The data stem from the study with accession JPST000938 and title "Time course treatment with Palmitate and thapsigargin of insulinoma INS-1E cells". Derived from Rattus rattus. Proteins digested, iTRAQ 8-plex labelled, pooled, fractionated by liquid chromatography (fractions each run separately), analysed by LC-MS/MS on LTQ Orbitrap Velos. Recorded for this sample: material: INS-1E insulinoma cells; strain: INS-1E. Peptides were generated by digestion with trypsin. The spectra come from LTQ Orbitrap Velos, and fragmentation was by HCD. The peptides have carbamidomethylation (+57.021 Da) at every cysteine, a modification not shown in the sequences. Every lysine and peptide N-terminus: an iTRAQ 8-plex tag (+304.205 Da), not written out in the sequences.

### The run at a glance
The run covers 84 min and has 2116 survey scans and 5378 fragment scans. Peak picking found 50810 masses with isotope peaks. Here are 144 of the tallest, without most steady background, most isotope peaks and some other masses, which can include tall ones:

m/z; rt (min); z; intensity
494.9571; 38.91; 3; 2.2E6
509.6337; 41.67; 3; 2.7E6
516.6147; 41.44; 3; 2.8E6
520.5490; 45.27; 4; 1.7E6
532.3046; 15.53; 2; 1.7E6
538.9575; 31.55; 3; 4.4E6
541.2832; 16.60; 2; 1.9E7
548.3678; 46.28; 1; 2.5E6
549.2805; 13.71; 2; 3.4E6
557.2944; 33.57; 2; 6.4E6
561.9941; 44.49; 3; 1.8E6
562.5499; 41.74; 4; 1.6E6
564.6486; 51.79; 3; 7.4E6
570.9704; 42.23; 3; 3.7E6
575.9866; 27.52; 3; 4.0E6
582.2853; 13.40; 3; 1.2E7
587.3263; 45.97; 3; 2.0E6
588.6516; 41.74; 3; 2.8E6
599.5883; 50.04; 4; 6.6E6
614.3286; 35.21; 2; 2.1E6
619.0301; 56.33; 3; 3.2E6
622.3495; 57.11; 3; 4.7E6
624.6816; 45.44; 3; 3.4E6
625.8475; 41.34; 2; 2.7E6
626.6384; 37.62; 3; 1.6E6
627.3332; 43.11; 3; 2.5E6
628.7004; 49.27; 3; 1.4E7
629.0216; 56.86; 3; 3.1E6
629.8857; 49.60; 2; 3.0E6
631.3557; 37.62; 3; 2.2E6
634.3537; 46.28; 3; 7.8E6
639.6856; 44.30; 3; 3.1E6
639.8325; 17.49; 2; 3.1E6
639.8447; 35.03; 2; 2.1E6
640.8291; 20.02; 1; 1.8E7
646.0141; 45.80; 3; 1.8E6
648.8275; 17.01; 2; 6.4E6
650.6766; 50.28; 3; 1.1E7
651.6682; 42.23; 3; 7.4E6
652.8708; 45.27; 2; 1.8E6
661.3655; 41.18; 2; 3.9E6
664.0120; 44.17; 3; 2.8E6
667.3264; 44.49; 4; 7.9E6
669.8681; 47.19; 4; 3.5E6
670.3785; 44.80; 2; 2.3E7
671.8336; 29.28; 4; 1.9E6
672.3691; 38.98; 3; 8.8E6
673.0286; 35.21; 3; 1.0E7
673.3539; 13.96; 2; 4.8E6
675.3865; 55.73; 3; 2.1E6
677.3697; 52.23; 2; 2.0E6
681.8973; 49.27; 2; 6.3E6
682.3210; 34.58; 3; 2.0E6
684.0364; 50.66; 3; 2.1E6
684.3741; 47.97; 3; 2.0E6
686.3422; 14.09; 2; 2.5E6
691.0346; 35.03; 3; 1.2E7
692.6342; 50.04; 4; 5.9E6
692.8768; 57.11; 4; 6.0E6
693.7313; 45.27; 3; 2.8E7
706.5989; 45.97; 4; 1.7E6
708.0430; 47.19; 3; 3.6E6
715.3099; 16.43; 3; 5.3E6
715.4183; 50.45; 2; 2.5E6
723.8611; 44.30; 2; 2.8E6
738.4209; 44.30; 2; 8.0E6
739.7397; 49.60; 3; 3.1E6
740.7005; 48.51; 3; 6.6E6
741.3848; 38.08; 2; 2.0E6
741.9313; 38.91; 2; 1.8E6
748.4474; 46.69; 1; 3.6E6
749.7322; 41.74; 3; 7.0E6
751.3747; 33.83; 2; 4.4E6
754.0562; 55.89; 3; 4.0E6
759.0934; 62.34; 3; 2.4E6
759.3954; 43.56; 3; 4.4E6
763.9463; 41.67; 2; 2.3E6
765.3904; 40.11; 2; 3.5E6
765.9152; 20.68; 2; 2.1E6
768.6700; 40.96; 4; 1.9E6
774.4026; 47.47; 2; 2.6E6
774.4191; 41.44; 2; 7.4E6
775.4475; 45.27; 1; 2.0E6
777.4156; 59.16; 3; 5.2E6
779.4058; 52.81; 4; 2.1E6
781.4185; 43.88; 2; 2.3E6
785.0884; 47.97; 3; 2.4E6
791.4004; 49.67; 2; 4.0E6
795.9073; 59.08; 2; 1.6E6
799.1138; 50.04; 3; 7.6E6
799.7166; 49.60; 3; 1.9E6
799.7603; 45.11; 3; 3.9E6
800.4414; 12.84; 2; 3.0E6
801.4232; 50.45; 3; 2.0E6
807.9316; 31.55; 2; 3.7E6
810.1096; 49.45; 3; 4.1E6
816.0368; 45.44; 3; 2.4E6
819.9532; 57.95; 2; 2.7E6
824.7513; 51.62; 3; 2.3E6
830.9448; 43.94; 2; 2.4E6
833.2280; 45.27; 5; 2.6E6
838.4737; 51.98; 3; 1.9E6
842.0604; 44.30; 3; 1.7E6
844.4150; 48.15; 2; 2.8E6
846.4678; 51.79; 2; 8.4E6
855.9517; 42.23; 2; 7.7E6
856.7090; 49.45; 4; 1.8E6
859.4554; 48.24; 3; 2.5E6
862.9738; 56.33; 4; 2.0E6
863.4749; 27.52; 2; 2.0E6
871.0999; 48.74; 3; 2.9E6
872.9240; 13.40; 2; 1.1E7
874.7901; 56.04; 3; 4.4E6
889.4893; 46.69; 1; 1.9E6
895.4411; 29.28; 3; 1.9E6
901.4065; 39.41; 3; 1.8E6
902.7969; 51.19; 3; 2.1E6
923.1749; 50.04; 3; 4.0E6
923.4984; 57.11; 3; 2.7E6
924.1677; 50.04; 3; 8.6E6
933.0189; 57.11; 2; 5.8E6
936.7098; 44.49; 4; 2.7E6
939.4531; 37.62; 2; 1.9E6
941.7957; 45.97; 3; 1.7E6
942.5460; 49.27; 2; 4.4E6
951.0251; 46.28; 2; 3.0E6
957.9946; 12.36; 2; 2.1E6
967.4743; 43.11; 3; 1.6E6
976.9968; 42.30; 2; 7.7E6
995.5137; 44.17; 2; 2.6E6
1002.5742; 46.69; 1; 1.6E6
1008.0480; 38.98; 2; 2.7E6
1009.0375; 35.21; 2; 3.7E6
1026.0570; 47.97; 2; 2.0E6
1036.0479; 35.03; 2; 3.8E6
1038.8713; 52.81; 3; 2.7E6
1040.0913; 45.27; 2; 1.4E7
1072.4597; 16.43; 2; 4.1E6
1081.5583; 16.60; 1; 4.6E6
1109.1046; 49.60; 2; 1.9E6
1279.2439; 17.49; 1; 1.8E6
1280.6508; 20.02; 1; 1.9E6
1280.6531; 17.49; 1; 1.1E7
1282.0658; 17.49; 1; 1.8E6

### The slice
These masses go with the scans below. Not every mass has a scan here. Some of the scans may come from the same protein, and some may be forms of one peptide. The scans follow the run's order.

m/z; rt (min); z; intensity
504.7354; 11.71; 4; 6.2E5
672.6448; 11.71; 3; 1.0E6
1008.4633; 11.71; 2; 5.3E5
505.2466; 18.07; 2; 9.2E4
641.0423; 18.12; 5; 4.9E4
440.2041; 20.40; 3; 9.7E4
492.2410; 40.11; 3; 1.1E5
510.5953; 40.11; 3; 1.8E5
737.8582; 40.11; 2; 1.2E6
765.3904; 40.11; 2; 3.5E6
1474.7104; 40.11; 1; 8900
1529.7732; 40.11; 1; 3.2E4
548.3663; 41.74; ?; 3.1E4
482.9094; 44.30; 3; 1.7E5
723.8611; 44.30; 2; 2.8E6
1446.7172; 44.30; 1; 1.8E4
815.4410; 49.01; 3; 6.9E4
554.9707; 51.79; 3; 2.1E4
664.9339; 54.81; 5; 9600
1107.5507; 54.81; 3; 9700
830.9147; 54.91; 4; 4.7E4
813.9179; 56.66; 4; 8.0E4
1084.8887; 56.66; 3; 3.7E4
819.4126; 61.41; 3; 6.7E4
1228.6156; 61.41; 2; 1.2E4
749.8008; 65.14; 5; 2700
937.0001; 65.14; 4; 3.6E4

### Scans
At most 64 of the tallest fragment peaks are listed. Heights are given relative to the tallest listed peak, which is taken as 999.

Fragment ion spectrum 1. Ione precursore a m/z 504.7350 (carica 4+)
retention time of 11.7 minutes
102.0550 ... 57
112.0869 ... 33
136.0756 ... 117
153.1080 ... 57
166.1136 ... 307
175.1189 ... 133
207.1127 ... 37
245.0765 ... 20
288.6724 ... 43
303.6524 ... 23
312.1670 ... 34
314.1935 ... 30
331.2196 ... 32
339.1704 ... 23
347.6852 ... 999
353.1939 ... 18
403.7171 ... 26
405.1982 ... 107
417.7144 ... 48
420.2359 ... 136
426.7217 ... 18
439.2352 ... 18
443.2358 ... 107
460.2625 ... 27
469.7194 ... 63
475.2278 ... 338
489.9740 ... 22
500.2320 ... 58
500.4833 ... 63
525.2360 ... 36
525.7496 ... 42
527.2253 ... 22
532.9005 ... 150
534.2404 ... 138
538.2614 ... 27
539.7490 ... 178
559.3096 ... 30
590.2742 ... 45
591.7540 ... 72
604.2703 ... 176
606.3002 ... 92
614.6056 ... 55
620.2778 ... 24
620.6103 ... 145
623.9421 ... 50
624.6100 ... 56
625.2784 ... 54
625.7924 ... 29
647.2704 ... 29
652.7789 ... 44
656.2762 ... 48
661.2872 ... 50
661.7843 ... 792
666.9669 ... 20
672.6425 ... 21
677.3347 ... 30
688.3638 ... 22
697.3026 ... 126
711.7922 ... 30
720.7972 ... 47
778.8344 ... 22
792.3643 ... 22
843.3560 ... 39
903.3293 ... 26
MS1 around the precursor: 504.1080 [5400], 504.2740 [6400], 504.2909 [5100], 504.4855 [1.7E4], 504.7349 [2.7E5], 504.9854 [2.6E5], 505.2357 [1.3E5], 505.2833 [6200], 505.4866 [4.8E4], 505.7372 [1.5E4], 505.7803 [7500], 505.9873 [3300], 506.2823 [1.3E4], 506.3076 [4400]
Best hit: DREEDEEDAYERR
Posterior probability: 99%
Protein: RNA-binding protein 25 (Rbm25, A0A8I6GMR5, Rattus norvegicus)
Matched peaks: Imm-E (102.0550), Imm-R-NH3 (112.0869), Imm-Y (136.0756), y2++ (166.1136), y1 (175.1189), internal ED (245.0765), b2++ (288.6724), y4-NH3++ (303.6524), y4++ (312.1670), y2-NH3 (314.1935), y2 (331.2196), y5-NH3++ (339.1704), y5++ (347.6852), b3++ (353.1939), y6++ (405.1982), b4++ (417.7144), b1 (420.2359), y3-NH3 (443.2358), y3 (460.2625), y7++ (469.7194), b5++ (475.2278), parent-H2O++++ (500.2320), parent-NH3++++ (500.4833), y8-H2O++ (525.2360), y12+++ (532.9005), y8++ (534.2404), b6++ (539.7490), b2-NH3 (559.3096), y9++ (591.7540), b7++ (604.2703), y4-NH3 (606.3002), b12+++ (614.6056), y10-H2O++ (647.2704), b8-H2O++ (652.7789), y10++ (656.2762), b8++ (661.7843), parent+++ (672.6425), y5-NH3 (677.3347), b9++ (697.3026), y11-H2O++ (711.7922), y11++ (720.7972), b10++ (778.8344), y6-NH3 (792.3643), b11++ (843.3560)

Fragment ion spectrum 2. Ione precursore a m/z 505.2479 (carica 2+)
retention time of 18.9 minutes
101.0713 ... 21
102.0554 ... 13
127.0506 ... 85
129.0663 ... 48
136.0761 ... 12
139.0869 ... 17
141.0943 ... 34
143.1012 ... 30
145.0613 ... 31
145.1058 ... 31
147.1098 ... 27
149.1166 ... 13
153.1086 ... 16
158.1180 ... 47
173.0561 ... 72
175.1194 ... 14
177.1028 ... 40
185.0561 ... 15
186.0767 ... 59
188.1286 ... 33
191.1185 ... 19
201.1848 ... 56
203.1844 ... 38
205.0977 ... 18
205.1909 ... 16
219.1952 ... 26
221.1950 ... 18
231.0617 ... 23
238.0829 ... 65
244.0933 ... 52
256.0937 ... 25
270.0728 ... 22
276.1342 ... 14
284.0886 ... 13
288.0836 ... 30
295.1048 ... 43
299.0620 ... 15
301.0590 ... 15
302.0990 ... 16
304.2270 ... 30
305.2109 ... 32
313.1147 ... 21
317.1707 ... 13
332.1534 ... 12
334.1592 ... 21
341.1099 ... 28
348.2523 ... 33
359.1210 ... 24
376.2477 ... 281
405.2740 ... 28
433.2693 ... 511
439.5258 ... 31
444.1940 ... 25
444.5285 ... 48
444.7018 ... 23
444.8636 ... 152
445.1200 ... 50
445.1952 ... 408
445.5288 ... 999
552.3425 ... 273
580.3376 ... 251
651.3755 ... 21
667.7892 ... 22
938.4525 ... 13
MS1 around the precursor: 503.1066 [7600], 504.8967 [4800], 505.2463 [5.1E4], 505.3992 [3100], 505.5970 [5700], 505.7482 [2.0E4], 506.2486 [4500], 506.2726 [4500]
Best hit: unknown

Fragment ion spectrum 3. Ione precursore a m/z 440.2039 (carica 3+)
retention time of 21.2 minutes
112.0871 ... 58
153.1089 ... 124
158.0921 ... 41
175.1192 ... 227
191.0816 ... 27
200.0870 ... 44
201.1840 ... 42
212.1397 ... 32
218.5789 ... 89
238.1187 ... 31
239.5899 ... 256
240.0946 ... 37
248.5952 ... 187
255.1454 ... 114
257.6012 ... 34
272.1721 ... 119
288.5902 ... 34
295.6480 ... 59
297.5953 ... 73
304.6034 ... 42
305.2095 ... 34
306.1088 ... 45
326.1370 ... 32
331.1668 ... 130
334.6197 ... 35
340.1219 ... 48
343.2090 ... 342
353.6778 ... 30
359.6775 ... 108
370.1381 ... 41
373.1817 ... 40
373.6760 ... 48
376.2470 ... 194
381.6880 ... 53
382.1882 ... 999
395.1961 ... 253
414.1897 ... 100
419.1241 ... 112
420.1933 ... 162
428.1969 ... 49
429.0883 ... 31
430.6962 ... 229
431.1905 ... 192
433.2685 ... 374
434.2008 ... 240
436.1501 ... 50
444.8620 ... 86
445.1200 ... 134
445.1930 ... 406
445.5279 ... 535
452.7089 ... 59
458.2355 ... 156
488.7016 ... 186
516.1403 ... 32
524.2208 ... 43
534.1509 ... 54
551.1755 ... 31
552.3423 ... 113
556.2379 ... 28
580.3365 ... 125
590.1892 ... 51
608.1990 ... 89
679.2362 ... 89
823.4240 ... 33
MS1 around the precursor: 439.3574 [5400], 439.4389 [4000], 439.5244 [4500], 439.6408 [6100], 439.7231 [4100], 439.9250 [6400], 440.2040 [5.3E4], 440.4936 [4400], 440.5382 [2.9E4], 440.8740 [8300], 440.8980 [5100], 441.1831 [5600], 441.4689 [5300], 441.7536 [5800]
Best hit: unknown

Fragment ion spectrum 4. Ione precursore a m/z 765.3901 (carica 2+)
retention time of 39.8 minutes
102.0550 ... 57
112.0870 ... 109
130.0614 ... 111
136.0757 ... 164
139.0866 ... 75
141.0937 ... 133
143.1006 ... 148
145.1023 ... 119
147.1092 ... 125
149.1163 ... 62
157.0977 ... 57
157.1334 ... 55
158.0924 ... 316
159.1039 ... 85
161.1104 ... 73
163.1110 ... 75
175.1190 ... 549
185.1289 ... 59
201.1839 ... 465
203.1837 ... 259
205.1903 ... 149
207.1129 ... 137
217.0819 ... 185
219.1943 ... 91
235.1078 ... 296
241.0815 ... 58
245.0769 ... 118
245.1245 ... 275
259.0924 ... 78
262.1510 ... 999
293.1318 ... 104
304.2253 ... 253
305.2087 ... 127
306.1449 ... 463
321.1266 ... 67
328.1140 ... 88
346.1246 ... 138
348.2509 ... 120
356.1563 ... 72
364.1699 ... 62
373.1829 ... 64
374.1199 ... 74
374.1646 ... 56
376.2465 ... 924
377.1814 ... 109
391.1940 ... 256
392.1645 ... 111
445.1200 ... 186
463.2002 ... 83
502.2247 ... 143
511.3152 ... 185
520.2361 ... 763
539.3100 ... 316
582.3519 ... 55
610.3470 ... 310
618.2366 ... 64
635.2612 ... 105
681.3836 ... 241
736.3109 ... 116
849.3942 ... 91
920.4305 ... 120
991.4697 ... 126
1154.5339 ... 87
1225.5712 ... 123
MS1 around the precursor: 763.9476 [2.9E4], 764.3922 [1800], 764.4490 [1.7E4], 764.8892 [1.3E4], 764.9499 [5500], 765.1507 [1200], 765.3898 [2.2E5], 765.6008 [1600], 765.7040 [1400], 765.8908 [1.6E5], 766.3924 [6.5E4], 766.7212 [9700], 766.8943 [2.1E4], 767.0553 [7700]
Best hit: AYAALTDEESR
Posterior probability: 99%
Protein: SEC63 homolog, protein translocation regulator (Sec63, A0A8I5ZYJ9, Rattus norvegicus)
Matched peaks: Imm-E (102.0550), Imm-R-NH3 (112.0870), Imm-Y (136.0757), internal AL-CO (157.1334), y1-NH3 (158.0924), y1 (175.1190), internal AL (185.1289), internal YA-CO (207.1129), internal TD (217.0819), internal YA (235.1078), internal EE-H2O (241.0815), internal DE (245.0769), y2-NH3 (245.1245), internal EE (259.0924), y2 (262.1510), whole tag (305.2087), internal YAA (306.1449), internal TDE-H2O (328.1140), internal TDE (346.1246), a1 (348.2509), y3-H2O (373.1829), internal DEE (374.1199), y3-NH3 (374.1646), b1 (376.2465), y3 (391.1940), y4-H2O (502.2247), a2 (511.3152), y4 (520.2361), b2 (539.3100), a3 (582.3519), b3 (610.3470), y5-NH3 (618.2366), y5 (635.2612), b4 (681.3836), y6 (736.3109), y7 (849.3942), y8 (920.4305), y9 (991.4697), y10 (1154.5339)

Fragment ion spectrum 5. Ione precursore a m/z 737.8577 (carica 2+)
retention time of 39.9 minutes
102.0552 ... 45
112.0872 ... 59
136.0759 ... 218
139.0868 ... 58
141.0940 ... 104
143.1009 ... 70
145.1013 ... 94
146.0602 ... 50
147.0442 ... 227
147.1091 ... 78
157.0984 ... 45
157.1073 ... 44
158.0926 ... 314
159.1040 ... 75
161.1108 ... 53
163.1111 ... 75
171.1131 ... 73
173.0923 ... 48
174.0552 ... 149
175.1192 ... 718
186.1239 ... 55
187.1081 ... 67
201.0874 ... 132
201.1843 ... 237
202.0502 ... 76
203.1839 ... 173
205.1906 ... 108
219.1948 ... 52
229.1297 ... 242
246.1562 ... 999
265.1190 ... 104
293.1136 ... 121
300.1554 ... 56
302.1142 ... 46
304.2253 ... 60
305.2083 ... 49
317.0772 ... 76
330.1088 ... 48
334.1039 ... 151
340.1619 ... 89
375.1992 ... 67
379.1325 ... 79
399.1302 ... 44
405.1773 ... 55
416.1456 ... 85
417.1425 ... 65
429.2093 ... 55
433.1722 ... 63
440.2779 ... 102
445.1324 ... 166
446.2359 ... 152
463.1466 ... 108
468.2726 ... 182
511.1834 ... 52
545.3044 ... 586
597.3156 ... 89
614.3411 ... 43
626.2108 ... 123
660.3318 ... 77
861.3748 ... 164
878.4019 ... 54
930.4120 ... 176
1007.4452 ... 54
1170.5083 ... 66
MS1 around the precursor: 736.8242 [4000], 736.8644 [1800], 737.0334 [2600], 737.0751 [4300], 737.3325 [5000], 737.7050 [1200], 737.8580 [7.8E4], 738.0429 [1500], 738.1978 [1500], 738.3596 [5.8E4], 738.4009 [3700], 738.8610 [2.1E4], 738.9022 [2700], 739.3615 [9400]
Best hit: YEW(diox)DVAEAR
Posterior probability: 90%
Protein: Elongation factor 2 (Eef2, P05197, Rattus norvegicus)
Matched peaks: Imm-E (102.0552), Imm-R-NH3 (112.0872), Imm-Y (136.0759), y1-H2O (157.1073), y1-NH3 (158.0926), internal VA (171.1131), internal AE-CO (173.0923), y1 (175.1192), internal AE (201.0874), y2-NH3 (229.1297), y2 (246.1562), internal VAE (300.1554), whole tag (305.2083), internal W(diox)D (334.1039), y3 (375.1992), y4-NH3 (429.2093), internal W(diox)DV (433.1722), a1 (440.2779), internal EW(diox)D-H2O (445.1324), y4 (446.2359), internal EW(diox)D (463.1466), b1 (468.2726), y5 (545.3044), b2 (597.3156), y6 (660.3318), y7-NH3 (861.3748), y7 (878.4019), b4 (930.4120), y8 (1007.4452)

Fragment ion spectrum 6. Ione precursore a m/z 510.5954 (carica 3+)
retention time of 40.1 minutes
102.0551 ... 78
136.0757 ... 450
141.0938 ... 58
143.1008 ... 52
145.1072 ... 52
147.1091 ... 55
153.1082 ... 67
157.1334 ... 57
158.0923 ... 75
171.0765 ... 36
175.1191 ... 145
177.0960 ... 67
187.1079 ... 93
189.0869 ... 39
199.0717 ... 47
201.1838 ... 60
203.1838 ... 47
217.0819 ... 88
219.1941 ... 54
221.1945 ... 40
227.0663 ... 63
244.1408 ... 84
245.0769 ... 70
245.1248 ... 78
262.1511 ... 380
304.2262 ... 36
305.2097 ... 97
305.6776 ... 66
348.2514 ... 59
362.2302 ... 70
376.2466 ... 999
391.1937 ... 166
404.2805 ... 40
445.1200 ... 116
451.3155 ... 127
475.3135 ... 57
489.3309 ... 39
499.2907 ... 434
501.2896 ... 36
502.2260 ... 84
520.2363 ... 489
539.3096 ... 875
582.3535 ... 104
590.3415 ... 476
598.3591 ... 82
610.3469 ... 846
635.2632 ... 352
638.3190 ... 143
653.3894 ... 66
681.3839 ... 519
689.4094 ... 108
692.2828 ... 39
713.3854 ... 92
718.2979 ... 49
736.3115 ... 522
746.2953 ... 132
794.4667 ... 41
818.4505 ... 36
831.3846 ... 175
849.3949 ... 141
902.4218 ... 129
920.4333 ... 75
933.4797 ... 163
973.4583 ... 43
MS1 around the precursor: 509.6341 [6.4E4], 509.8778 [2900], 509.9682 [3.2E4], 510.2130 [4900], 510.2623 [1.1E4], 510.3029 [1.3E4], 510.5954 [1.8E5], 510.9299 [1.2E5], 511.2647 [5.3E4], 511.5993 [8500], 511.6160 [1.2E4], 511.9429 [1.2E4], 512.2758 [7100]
Same neutral mass as scan 4, at another charge and at about the same time. The peaks in common include scan 4's y1, y2, y3, y4, y5, y6, y7 and y8.
Best hit: AYAALTDEESR
Posterior probability: 99%
Protein: SEC63 homolog, protein translocation regulator (Sec63, A0A8I5ZYJ9, Rattus norvegicus)
Matched peaks: Imm-E (102.0551), Imm-Y (136.0757), y1-NH3 (158.0923), y1 (175.1191), internal TD-CO (189.0869), internal TD-H2O (199.0717), internal TD (217.0819), internal DE-H2O (227.0663), y2-H2O (244.1408), internal DE (245.0769), y2-NH3 (245.1248), y2 (262.1511), whole tag (305.2097), a1 (348.2514), b1 (376.2466), y3 (391.1937), y4-H2O (502.2260), y4 (520.2363), b2 (539.3096), a3 (582.3535), b3 (610.3469), y5 (635.2632), a4 (653.3894), b4 (681.3839), y6-H2O (718.2979), y6 (736.3115), b5 (794.4667), y7-H2O (831.3846), y7 (849.3949), y8-H2O (902.4218), y8 (920.4333), y9-H2O (973.4583)

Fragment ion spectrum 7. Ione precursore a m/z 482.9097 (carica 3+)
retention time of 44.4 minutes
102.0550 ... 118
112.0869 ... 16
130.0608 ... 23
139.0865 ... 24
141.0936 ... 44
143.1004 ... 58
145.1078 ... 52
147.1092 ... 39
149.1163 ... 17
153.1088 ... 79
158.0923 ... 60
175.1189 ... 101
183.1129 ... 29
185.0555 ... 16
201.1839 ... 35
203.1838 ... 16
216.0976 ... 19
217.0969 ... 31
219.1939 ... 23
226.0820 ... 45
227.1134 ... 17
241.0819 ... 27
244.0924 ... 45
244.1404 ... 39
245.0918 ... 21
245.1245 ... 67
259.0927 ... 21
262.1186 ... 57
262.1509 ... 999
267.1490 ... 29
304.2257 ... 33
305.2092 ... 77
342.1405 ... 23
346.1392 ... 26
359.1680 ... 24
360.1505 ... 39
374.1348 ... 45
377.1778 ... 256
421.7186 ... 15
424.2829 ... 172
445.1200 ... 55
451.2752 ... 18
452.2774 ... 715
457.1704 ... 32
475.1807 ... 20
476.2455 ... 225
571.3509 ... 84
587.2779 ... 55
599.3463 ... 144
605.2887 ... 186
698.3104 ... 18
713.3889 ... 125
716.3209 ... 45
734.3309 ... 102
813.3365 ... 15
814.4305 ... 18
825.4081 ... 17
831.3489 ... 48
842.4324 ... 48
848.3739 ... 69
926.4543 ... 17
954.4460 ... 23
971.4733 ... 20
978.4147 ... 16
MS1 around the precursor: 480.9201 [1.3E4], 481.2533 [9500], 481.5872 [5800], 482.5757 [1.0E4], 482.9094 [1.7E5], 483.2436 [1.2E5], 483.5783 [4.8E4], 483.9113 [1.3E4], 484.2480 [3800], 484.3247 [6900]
Best hit: FFNEEVDSR
Posterior probability: 99%
Protein: Complex I assembly factor ACAD9, mitochondrial (Acad9, B1WC61, Rattus norvegicus)
Matched peaks: Imm-E (102.0550), Imm-R-NH3 (112.0869), y1-NH3 (158.0923), y1 (175.1189), internal NE-CO (216.0976), internal NE-H2O (226.0820), internal EE-H2O (241.0819), internal NE (244.0924), y2-H2O (244.1404), y2-NH3 (245.1245), internal EE (259.0927), internal FN (262.1186), y2 (262.1509), whole tag (305.2092), y3-H2O (359.1680), y3-NH3 (360.1505), y3 (377.1778), a1 (424.2829), b1 (452.2774), y4 (476.2455), a2 (571.3509), y5-H2O (587.2779), b2 (599.3463), y5 (605.2887), b3 (713.3889), y6-H2O (716.3209), y6 (734.3309), a4 (814.4305), b4-NH3 (825.4081), y7-NH3 (831.3489), b4 (842.4324), y7 (848.3739), b5-NH3 (954.4460), b5 (971.4733), y8-NH3 (978.4147)

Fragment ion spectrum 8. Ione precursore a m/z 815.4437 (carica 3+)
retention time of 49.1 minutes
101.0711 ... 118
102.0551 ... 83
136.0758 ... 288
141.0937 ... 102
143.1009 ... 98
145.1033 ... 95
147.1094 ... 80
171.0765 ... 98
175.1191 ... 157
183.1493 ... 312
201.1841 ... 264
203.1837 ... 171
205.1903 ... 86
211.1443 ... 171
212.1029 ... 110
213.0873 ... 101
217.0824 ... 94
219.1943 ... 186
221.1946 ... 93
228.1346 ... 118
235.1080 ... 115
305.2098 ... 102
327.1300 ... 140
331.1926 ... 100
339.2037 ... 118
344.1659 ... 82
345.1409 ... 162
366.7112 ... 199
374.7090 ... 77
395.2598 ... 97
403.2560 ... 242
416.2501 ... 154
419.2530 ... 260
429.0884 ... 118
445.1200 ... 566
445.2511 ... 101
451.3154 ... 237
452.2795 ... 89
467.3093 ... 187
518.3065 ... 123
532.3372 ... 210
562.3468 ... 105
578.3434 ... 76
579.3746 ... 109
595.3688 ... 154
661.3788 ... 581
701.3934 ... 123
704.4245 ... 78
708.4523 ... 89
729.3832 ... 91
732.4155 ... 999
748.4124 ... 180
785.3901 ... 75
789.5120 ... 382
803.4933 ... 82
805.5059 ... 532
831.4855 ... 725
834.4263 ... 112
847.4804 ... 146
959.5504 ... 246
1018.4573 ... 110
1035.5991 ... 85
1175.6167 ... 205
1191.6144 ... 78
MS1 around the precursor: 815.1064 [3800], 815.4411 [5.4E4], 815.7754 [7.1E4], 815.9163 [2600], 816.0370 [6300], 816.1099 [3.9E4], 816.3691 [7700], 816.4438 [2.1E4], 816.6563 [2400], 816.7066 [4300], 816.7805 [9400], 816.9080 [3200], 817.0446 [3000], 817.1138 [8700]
Best hit: NLEAVQTDFSTEP(ox)LQK
Posterior probability: 35%
Protein: Guanine nucleotide-exchange factor SEC12 (Preb, Q9WTV0, Rattus norvegicus), if the peptide is right
Matched peaks: Imm-Q (101.0711), Imm-E (102.0551), whole tag (305.2098), internal QTD-H2O (327.1300), internal QTD (345.1409), y4++ (403.2560), b1 (419.2530), y1 (451.3154), y6++ (518.3065), b2 (532.3372), y2-NH3 (562.3468), y2 (579.3746), b3 (661.3788), a4 (704.4245), b4 (732.4155), a5 (803.4933), y4 (805.5059), b5 (831.4855), b6 (959.5504), y6 (1035.5991), b8 (1175.6167)

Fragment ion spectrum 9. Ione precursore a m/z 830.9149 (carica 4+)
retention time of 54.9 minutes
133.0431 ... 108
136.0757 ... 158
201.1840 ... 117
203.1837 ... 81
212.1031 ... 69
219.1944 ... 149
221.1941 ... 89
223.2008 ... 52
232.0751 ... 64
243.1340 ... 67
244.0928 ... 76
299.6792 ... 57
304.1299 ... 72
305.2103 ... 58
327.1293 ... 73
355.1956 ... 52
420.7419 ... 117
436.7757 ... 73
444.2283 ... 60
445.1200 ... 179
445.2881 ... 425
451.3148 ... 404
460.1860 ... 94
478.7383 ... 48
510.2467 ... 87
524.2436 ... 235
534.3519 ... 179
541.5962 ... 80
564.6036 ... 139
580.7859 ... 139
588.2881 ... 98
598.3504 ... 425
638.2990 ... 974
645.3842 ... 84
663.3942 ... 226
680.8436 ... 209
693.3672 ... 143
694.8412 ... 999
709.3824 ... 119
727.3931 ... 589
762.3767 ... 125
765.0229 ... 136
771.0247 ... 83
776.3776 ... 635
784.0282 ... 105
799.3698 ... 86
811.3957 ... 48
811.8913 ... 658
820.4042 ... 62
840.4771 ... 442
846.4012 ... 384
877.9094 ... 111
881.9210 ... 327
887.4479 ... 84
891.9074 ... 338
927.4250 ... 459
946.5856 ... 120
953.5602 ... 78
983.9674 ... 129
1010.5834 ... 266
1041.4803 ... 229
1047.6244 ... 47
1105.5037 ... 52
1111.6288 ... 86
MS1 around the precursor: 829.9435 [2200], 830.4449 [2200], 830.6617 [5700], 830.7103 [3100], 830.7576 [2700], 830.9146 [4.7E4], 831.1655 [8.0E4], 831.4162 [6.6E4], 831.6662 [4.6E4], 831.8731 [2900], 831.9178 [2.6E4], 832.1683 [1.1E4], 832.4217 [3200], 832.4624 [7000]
Best hit: TATN(deam)GHCIDIYACALDQTGLLEM(ox)K
Posterior probability: 95%
Protein: Protein transport protein SEC23 (Sec23b, A0A8I5ZKS5, Rattus norvegicus)
Matched peaks: Imm-C(cam) (133.0431), Imm-Y (136.0757), internal AC (232.0751), internal LE (243.1340), internal DQ (244.0928), y2++ (299.6792), whole tag (305.2103), y3-H2O++ (355.1956), y4++ (420.7419), b6++ (444.2283), y1 (451.3148), internal CALD (460.1860), b7++ (524.2436), y2-CH4SO (534.3519), b8++ (580.7859), y2 (598.3504), b9++ (638.2990), y3-CH4SO (663.3942), b4 (693.3672), b10++ (694.8412), y3-H2O (709.3824), y3 (727.3931), b11++ (776.3776), b12++ (811.8913), y4 (840.4771), b6 (887.4479), b13++ (891.9074), b14++ (927.4250), y6-CH4SO (946.5856), y5 (953.5602), b15++ (983.9674), y6 (1010.5834), b16++ (1041.4803), y7-CH4SO (1047.6244), b17++ (1105.5037), y7 (1111.6288)

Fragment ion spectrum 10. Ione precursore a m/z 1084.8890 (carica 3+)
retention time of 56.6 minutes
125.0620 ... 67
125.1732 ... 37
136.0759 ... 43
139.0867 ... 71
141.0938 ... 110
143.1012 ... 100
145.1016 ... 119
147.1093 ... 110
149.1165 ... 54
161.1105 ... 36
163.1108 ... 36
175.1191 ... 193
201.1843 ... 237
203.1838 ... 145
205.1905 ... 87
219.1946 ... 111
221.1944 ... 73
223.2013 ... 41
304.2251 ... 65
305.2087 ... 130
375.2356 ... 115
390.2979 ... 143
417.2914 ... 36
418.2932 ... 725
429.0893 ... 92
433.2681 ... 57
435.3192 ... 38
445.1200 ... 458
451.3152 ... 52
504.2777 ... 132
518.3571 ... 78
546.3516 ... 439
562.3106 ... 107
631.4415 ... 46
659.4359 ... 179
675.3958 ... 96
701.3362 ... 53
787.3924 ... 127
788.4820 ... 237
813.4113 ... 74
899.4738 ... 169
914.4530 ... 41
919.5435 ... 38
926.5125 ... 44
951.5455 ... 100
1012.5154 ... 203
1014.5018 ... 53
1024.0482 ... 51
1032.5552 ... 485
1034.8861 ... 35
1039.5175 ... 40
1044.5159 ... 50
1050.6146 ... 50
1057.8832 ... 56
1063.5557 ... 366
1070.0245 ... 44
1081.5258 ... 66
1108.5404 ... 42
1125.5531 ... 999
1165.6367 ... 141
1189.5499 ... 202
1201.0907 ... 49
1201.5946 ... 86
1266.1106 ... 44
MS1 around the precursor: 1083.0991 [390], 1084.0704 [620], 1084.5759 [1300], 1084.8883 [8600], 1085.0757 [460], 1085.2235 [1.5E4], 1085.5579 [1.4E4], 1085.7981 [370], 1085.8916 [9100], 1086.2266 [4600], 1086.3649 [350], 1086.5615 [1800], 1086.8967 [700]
Best hit: LQLEYVDVVFANRPDPNTPM(ox)EETVR
Posterior probability: 99%
Protein: Voltage-gated potassium channel subunit beta-2 (Kcnab2, P62483, Rattus norvegicus)
Matched peaks: Imm-Y (136.0759), y1 (175.1191), whole tag (305.2087), y3 (375.2356), a1 (390.2979), b1 (418.2932), y4 (504.2777), a2 (518.3571), b2 (546.3516), a3 (631.4415), b3 (659.4359), b4 (788.4820), y7-CH4SO (813.4113), y8-CH4SO (914.4530), b13++ (926.5125), b5 (951.5455), y18-CH4SO++ (1012.5154), b15-NH3++ (1024.0482), b15++ (1032.5552), y18++ (1044.5159), b6 (1050.6146), parent-CH4SO+++ (1063.5557), y10-CH4SO (1125.5531), b7 (1165.6367), y10 (1189.5499)

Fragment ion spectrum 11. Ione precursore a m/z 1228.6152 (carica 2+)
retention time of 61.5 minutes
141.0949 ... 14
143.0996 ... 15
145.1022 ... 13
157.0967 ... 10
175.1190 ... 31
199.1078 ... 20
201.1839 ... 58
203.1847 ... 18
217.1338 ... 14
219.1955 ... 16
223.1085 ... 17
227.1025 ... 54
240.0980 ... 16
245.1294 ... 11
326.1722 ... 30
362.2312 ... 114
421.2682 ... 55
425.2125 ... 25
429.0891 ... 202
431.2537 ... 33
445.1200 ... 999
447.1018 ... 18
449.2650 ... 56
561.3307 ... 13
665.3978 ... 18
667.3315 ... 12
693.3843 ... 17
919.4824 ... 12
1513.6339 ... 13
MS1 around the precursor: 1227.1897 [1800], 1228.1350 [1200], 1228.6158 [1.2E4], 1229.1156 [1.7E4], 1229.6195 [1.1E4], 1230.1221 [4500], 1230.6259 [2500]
Best hit: GSPFPEVAESVQQELESYR
Posterior probability: 90%
Protein: Sec1 family domain-containing protein 1 (Scfd1, Q62991, Rattus norvegicus)
Matched peaks: y1 (175.1190), b1 (362.2312), a2 (421.2682), y3 (425.2125), b2-H2O (431.2537), b2 (449.2650), a4 (665.3978), y5 (667.3315), b4 (693.3843), b6 (919.4824)

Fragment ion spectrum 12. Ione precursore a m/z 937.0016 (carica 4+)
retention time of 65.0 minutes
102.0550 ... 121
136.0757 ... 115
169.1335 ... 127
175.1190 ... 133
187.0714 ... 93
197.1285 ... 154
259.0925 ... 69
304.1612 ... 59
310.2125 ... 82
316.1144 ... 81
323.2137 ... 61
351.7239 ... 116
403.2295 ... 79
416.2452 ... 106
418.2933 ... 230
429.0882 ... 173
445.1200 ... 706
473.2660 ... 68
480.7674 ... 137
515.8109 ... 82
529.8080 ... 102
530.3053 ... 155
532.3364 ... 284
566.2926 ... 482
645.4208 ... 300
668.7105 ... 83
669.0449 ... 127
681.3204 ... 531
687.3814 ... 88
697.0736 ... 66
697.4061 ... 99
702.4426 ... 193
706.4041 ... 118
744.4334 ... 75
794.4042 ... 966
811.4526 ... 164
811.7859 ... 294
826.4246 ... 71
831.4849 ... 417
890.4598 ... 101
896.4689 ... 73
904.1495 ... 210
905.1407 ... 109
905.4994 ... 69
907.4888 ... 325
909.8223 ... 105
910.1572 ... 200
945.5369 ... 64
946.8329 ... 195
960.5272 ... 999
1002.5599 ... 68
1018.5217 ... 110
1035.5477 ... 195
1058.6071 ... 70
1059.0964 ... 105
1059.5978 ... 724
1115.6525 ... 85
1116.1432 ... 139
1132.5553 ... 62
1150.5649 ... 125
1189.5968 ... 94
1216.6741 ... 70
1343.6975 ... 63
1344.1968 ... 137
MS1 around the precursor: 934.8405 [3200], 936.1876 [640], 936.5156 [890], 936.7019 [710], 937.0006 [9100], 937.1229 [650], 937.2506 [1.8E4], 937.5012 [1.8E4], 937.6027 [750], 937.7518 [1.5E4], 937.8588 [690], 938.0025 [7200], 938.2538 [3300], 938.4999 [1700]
Best hit: LNLGEEVPVIIHRDNIISDYDQIIDYVER
Posterior probability: 99%
Protein: Ganglioside-induced differentiation-associated protein 1-like 1 (Gdap1l1, B4F774, Rattus norvegicus)
Matched peaks: Imm-E (102.0550), Imm-Y (136.0757), internal VP-CO (169.1335), y1 (175.1190), internal GE (187.0714), internal VP (197.1285), internal EE (259.0925), y2 (304.1612), internal PVI (310.2125), internal GEE (316.1144), y3 (403.2295), b1 (418.2933), b2 (532.3364), y4 (566.2926), b3 (645.4208), b15+++ (668.7105), b15+++ isotope (669.0449), y5 (681.3204), b4 (702.4426), b16+++ (706.4041), y6 (794.4042), b19+++ (811.4526), b19+++ isotope (811.7859), b5 (831.4849), y7-NH3 (890.4598), b21+++ (904.1495), y7 (907.4888), b14++ (945.5369), b22+++ (946.8329), b6 (960.5272), b15++ (1002.5599), y8-NH3 (1018.5217), y8 (1035.5477), b16++ (1059.0964), b7 (1059.5978), b17++ (1115.6525), b17++ isotope (1116.1432), y18++ (1132.5553), y9 (1150.5649), b19++ (1216.6741), y22++ (1343.6975), y22++ isotope (1344.1968)

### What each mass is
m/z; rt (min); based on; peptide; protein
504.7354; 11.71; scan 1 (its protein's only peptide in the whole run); DREEDEEDAYERR; Rbm25 (rests on one peptide)
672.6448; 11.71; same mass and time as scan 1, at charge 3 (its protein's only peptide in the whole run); DREEDEEDAYERR; Rbm25 (rests on one peptide)
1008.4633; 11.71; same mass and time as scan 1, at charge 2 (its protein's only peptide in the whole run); DREEDEEDAYERR; Rbm25 (rests on one peptide)
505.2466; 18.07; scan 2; unknown; -
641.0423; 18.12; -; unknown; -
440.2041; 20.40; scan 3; unknown; -
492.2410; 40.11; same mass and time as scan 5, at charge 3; YEW(diox)DVAEAR; Eef2
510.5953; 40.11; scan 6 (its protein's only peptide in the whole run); AYAALTDEESR; Sec63 (rests on one peptide)
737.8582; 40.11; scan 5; YEW(diox)DVAEAR; Eef2
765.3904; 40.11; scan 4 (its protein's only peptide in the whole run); AYAALTDEESR; Sec63 (rests on one peptide)
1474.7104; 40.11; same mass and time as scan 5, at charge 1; YEW(diox)DVAEAR; Eef2
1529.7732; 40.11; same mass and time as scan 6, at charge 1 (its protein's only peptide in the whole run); AYAALTDEESR; Sec63 (rests on one peptide)
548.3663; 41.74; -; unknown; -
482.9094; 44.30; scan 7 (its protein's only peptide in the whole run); FFNEEVDSR; Acad9 (rests on one peptide)
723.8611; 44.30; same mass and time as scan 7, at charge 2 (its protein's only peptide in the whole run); FFNEEVDSR; Acad9 (rests on one peptide)
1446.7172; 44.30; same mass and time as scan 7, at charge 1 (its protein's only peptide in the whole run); FFNEEVDSR; Acad9 (rests on one peptide)
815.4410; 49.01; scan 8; NLEAVQTDFSTEP(ox)LQK (only a guess); Preb, if the peptide is right
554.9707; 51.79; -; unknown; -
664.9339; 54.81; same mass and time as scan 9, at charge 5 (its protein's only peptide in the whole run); TATN(deam)GHCIDIYACALDQTGLLEM(ox)K; Sec23b (rests on one peptide)
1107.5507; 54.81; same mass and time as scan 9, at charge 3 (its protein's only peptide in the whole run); TATN(deam)GHCIDIYACALDQTGLLEM(ox)K; Sec23b (rests on one peptide)
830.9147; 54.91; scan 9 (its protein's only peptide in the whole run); TATN(deam)GHCIDIYACALDQTGLLEM(ox)K; Sec23b (rests on one peptide)
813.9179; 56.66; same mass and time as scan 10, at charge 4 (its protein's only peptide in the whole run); LQLEYVDVVFANRPDPNTPM(ox)EETVR; Kcnab2 (rests on one peptide)
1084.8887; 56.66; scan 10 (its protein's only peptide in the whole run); LQLEYVDVVFANRPDPNTPM(ox)EETVR; Kcnab2 (rests on one peptide)
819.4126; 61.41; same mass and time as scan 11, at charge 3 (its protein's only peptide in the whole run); GSPFPEVAESVQQELESYR; Scfd1 (rests on one peptide)
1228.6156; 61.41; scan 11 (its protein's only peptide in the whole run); GSPFPEVAESVQQELESYR; Scfd1 (rests on one peptide)
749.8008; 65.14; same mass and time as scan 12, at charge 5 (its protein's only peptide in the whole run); LNLGEEVPVIIHRDNIISDYDQIIDYVER; Gdap1l1 (rests on one peptide)
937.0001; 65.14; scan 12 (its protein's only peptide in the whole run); LNLGEEVPVIIHRDNIISDYDQIIDYVER; Gdap1l1 (rests on one peptide)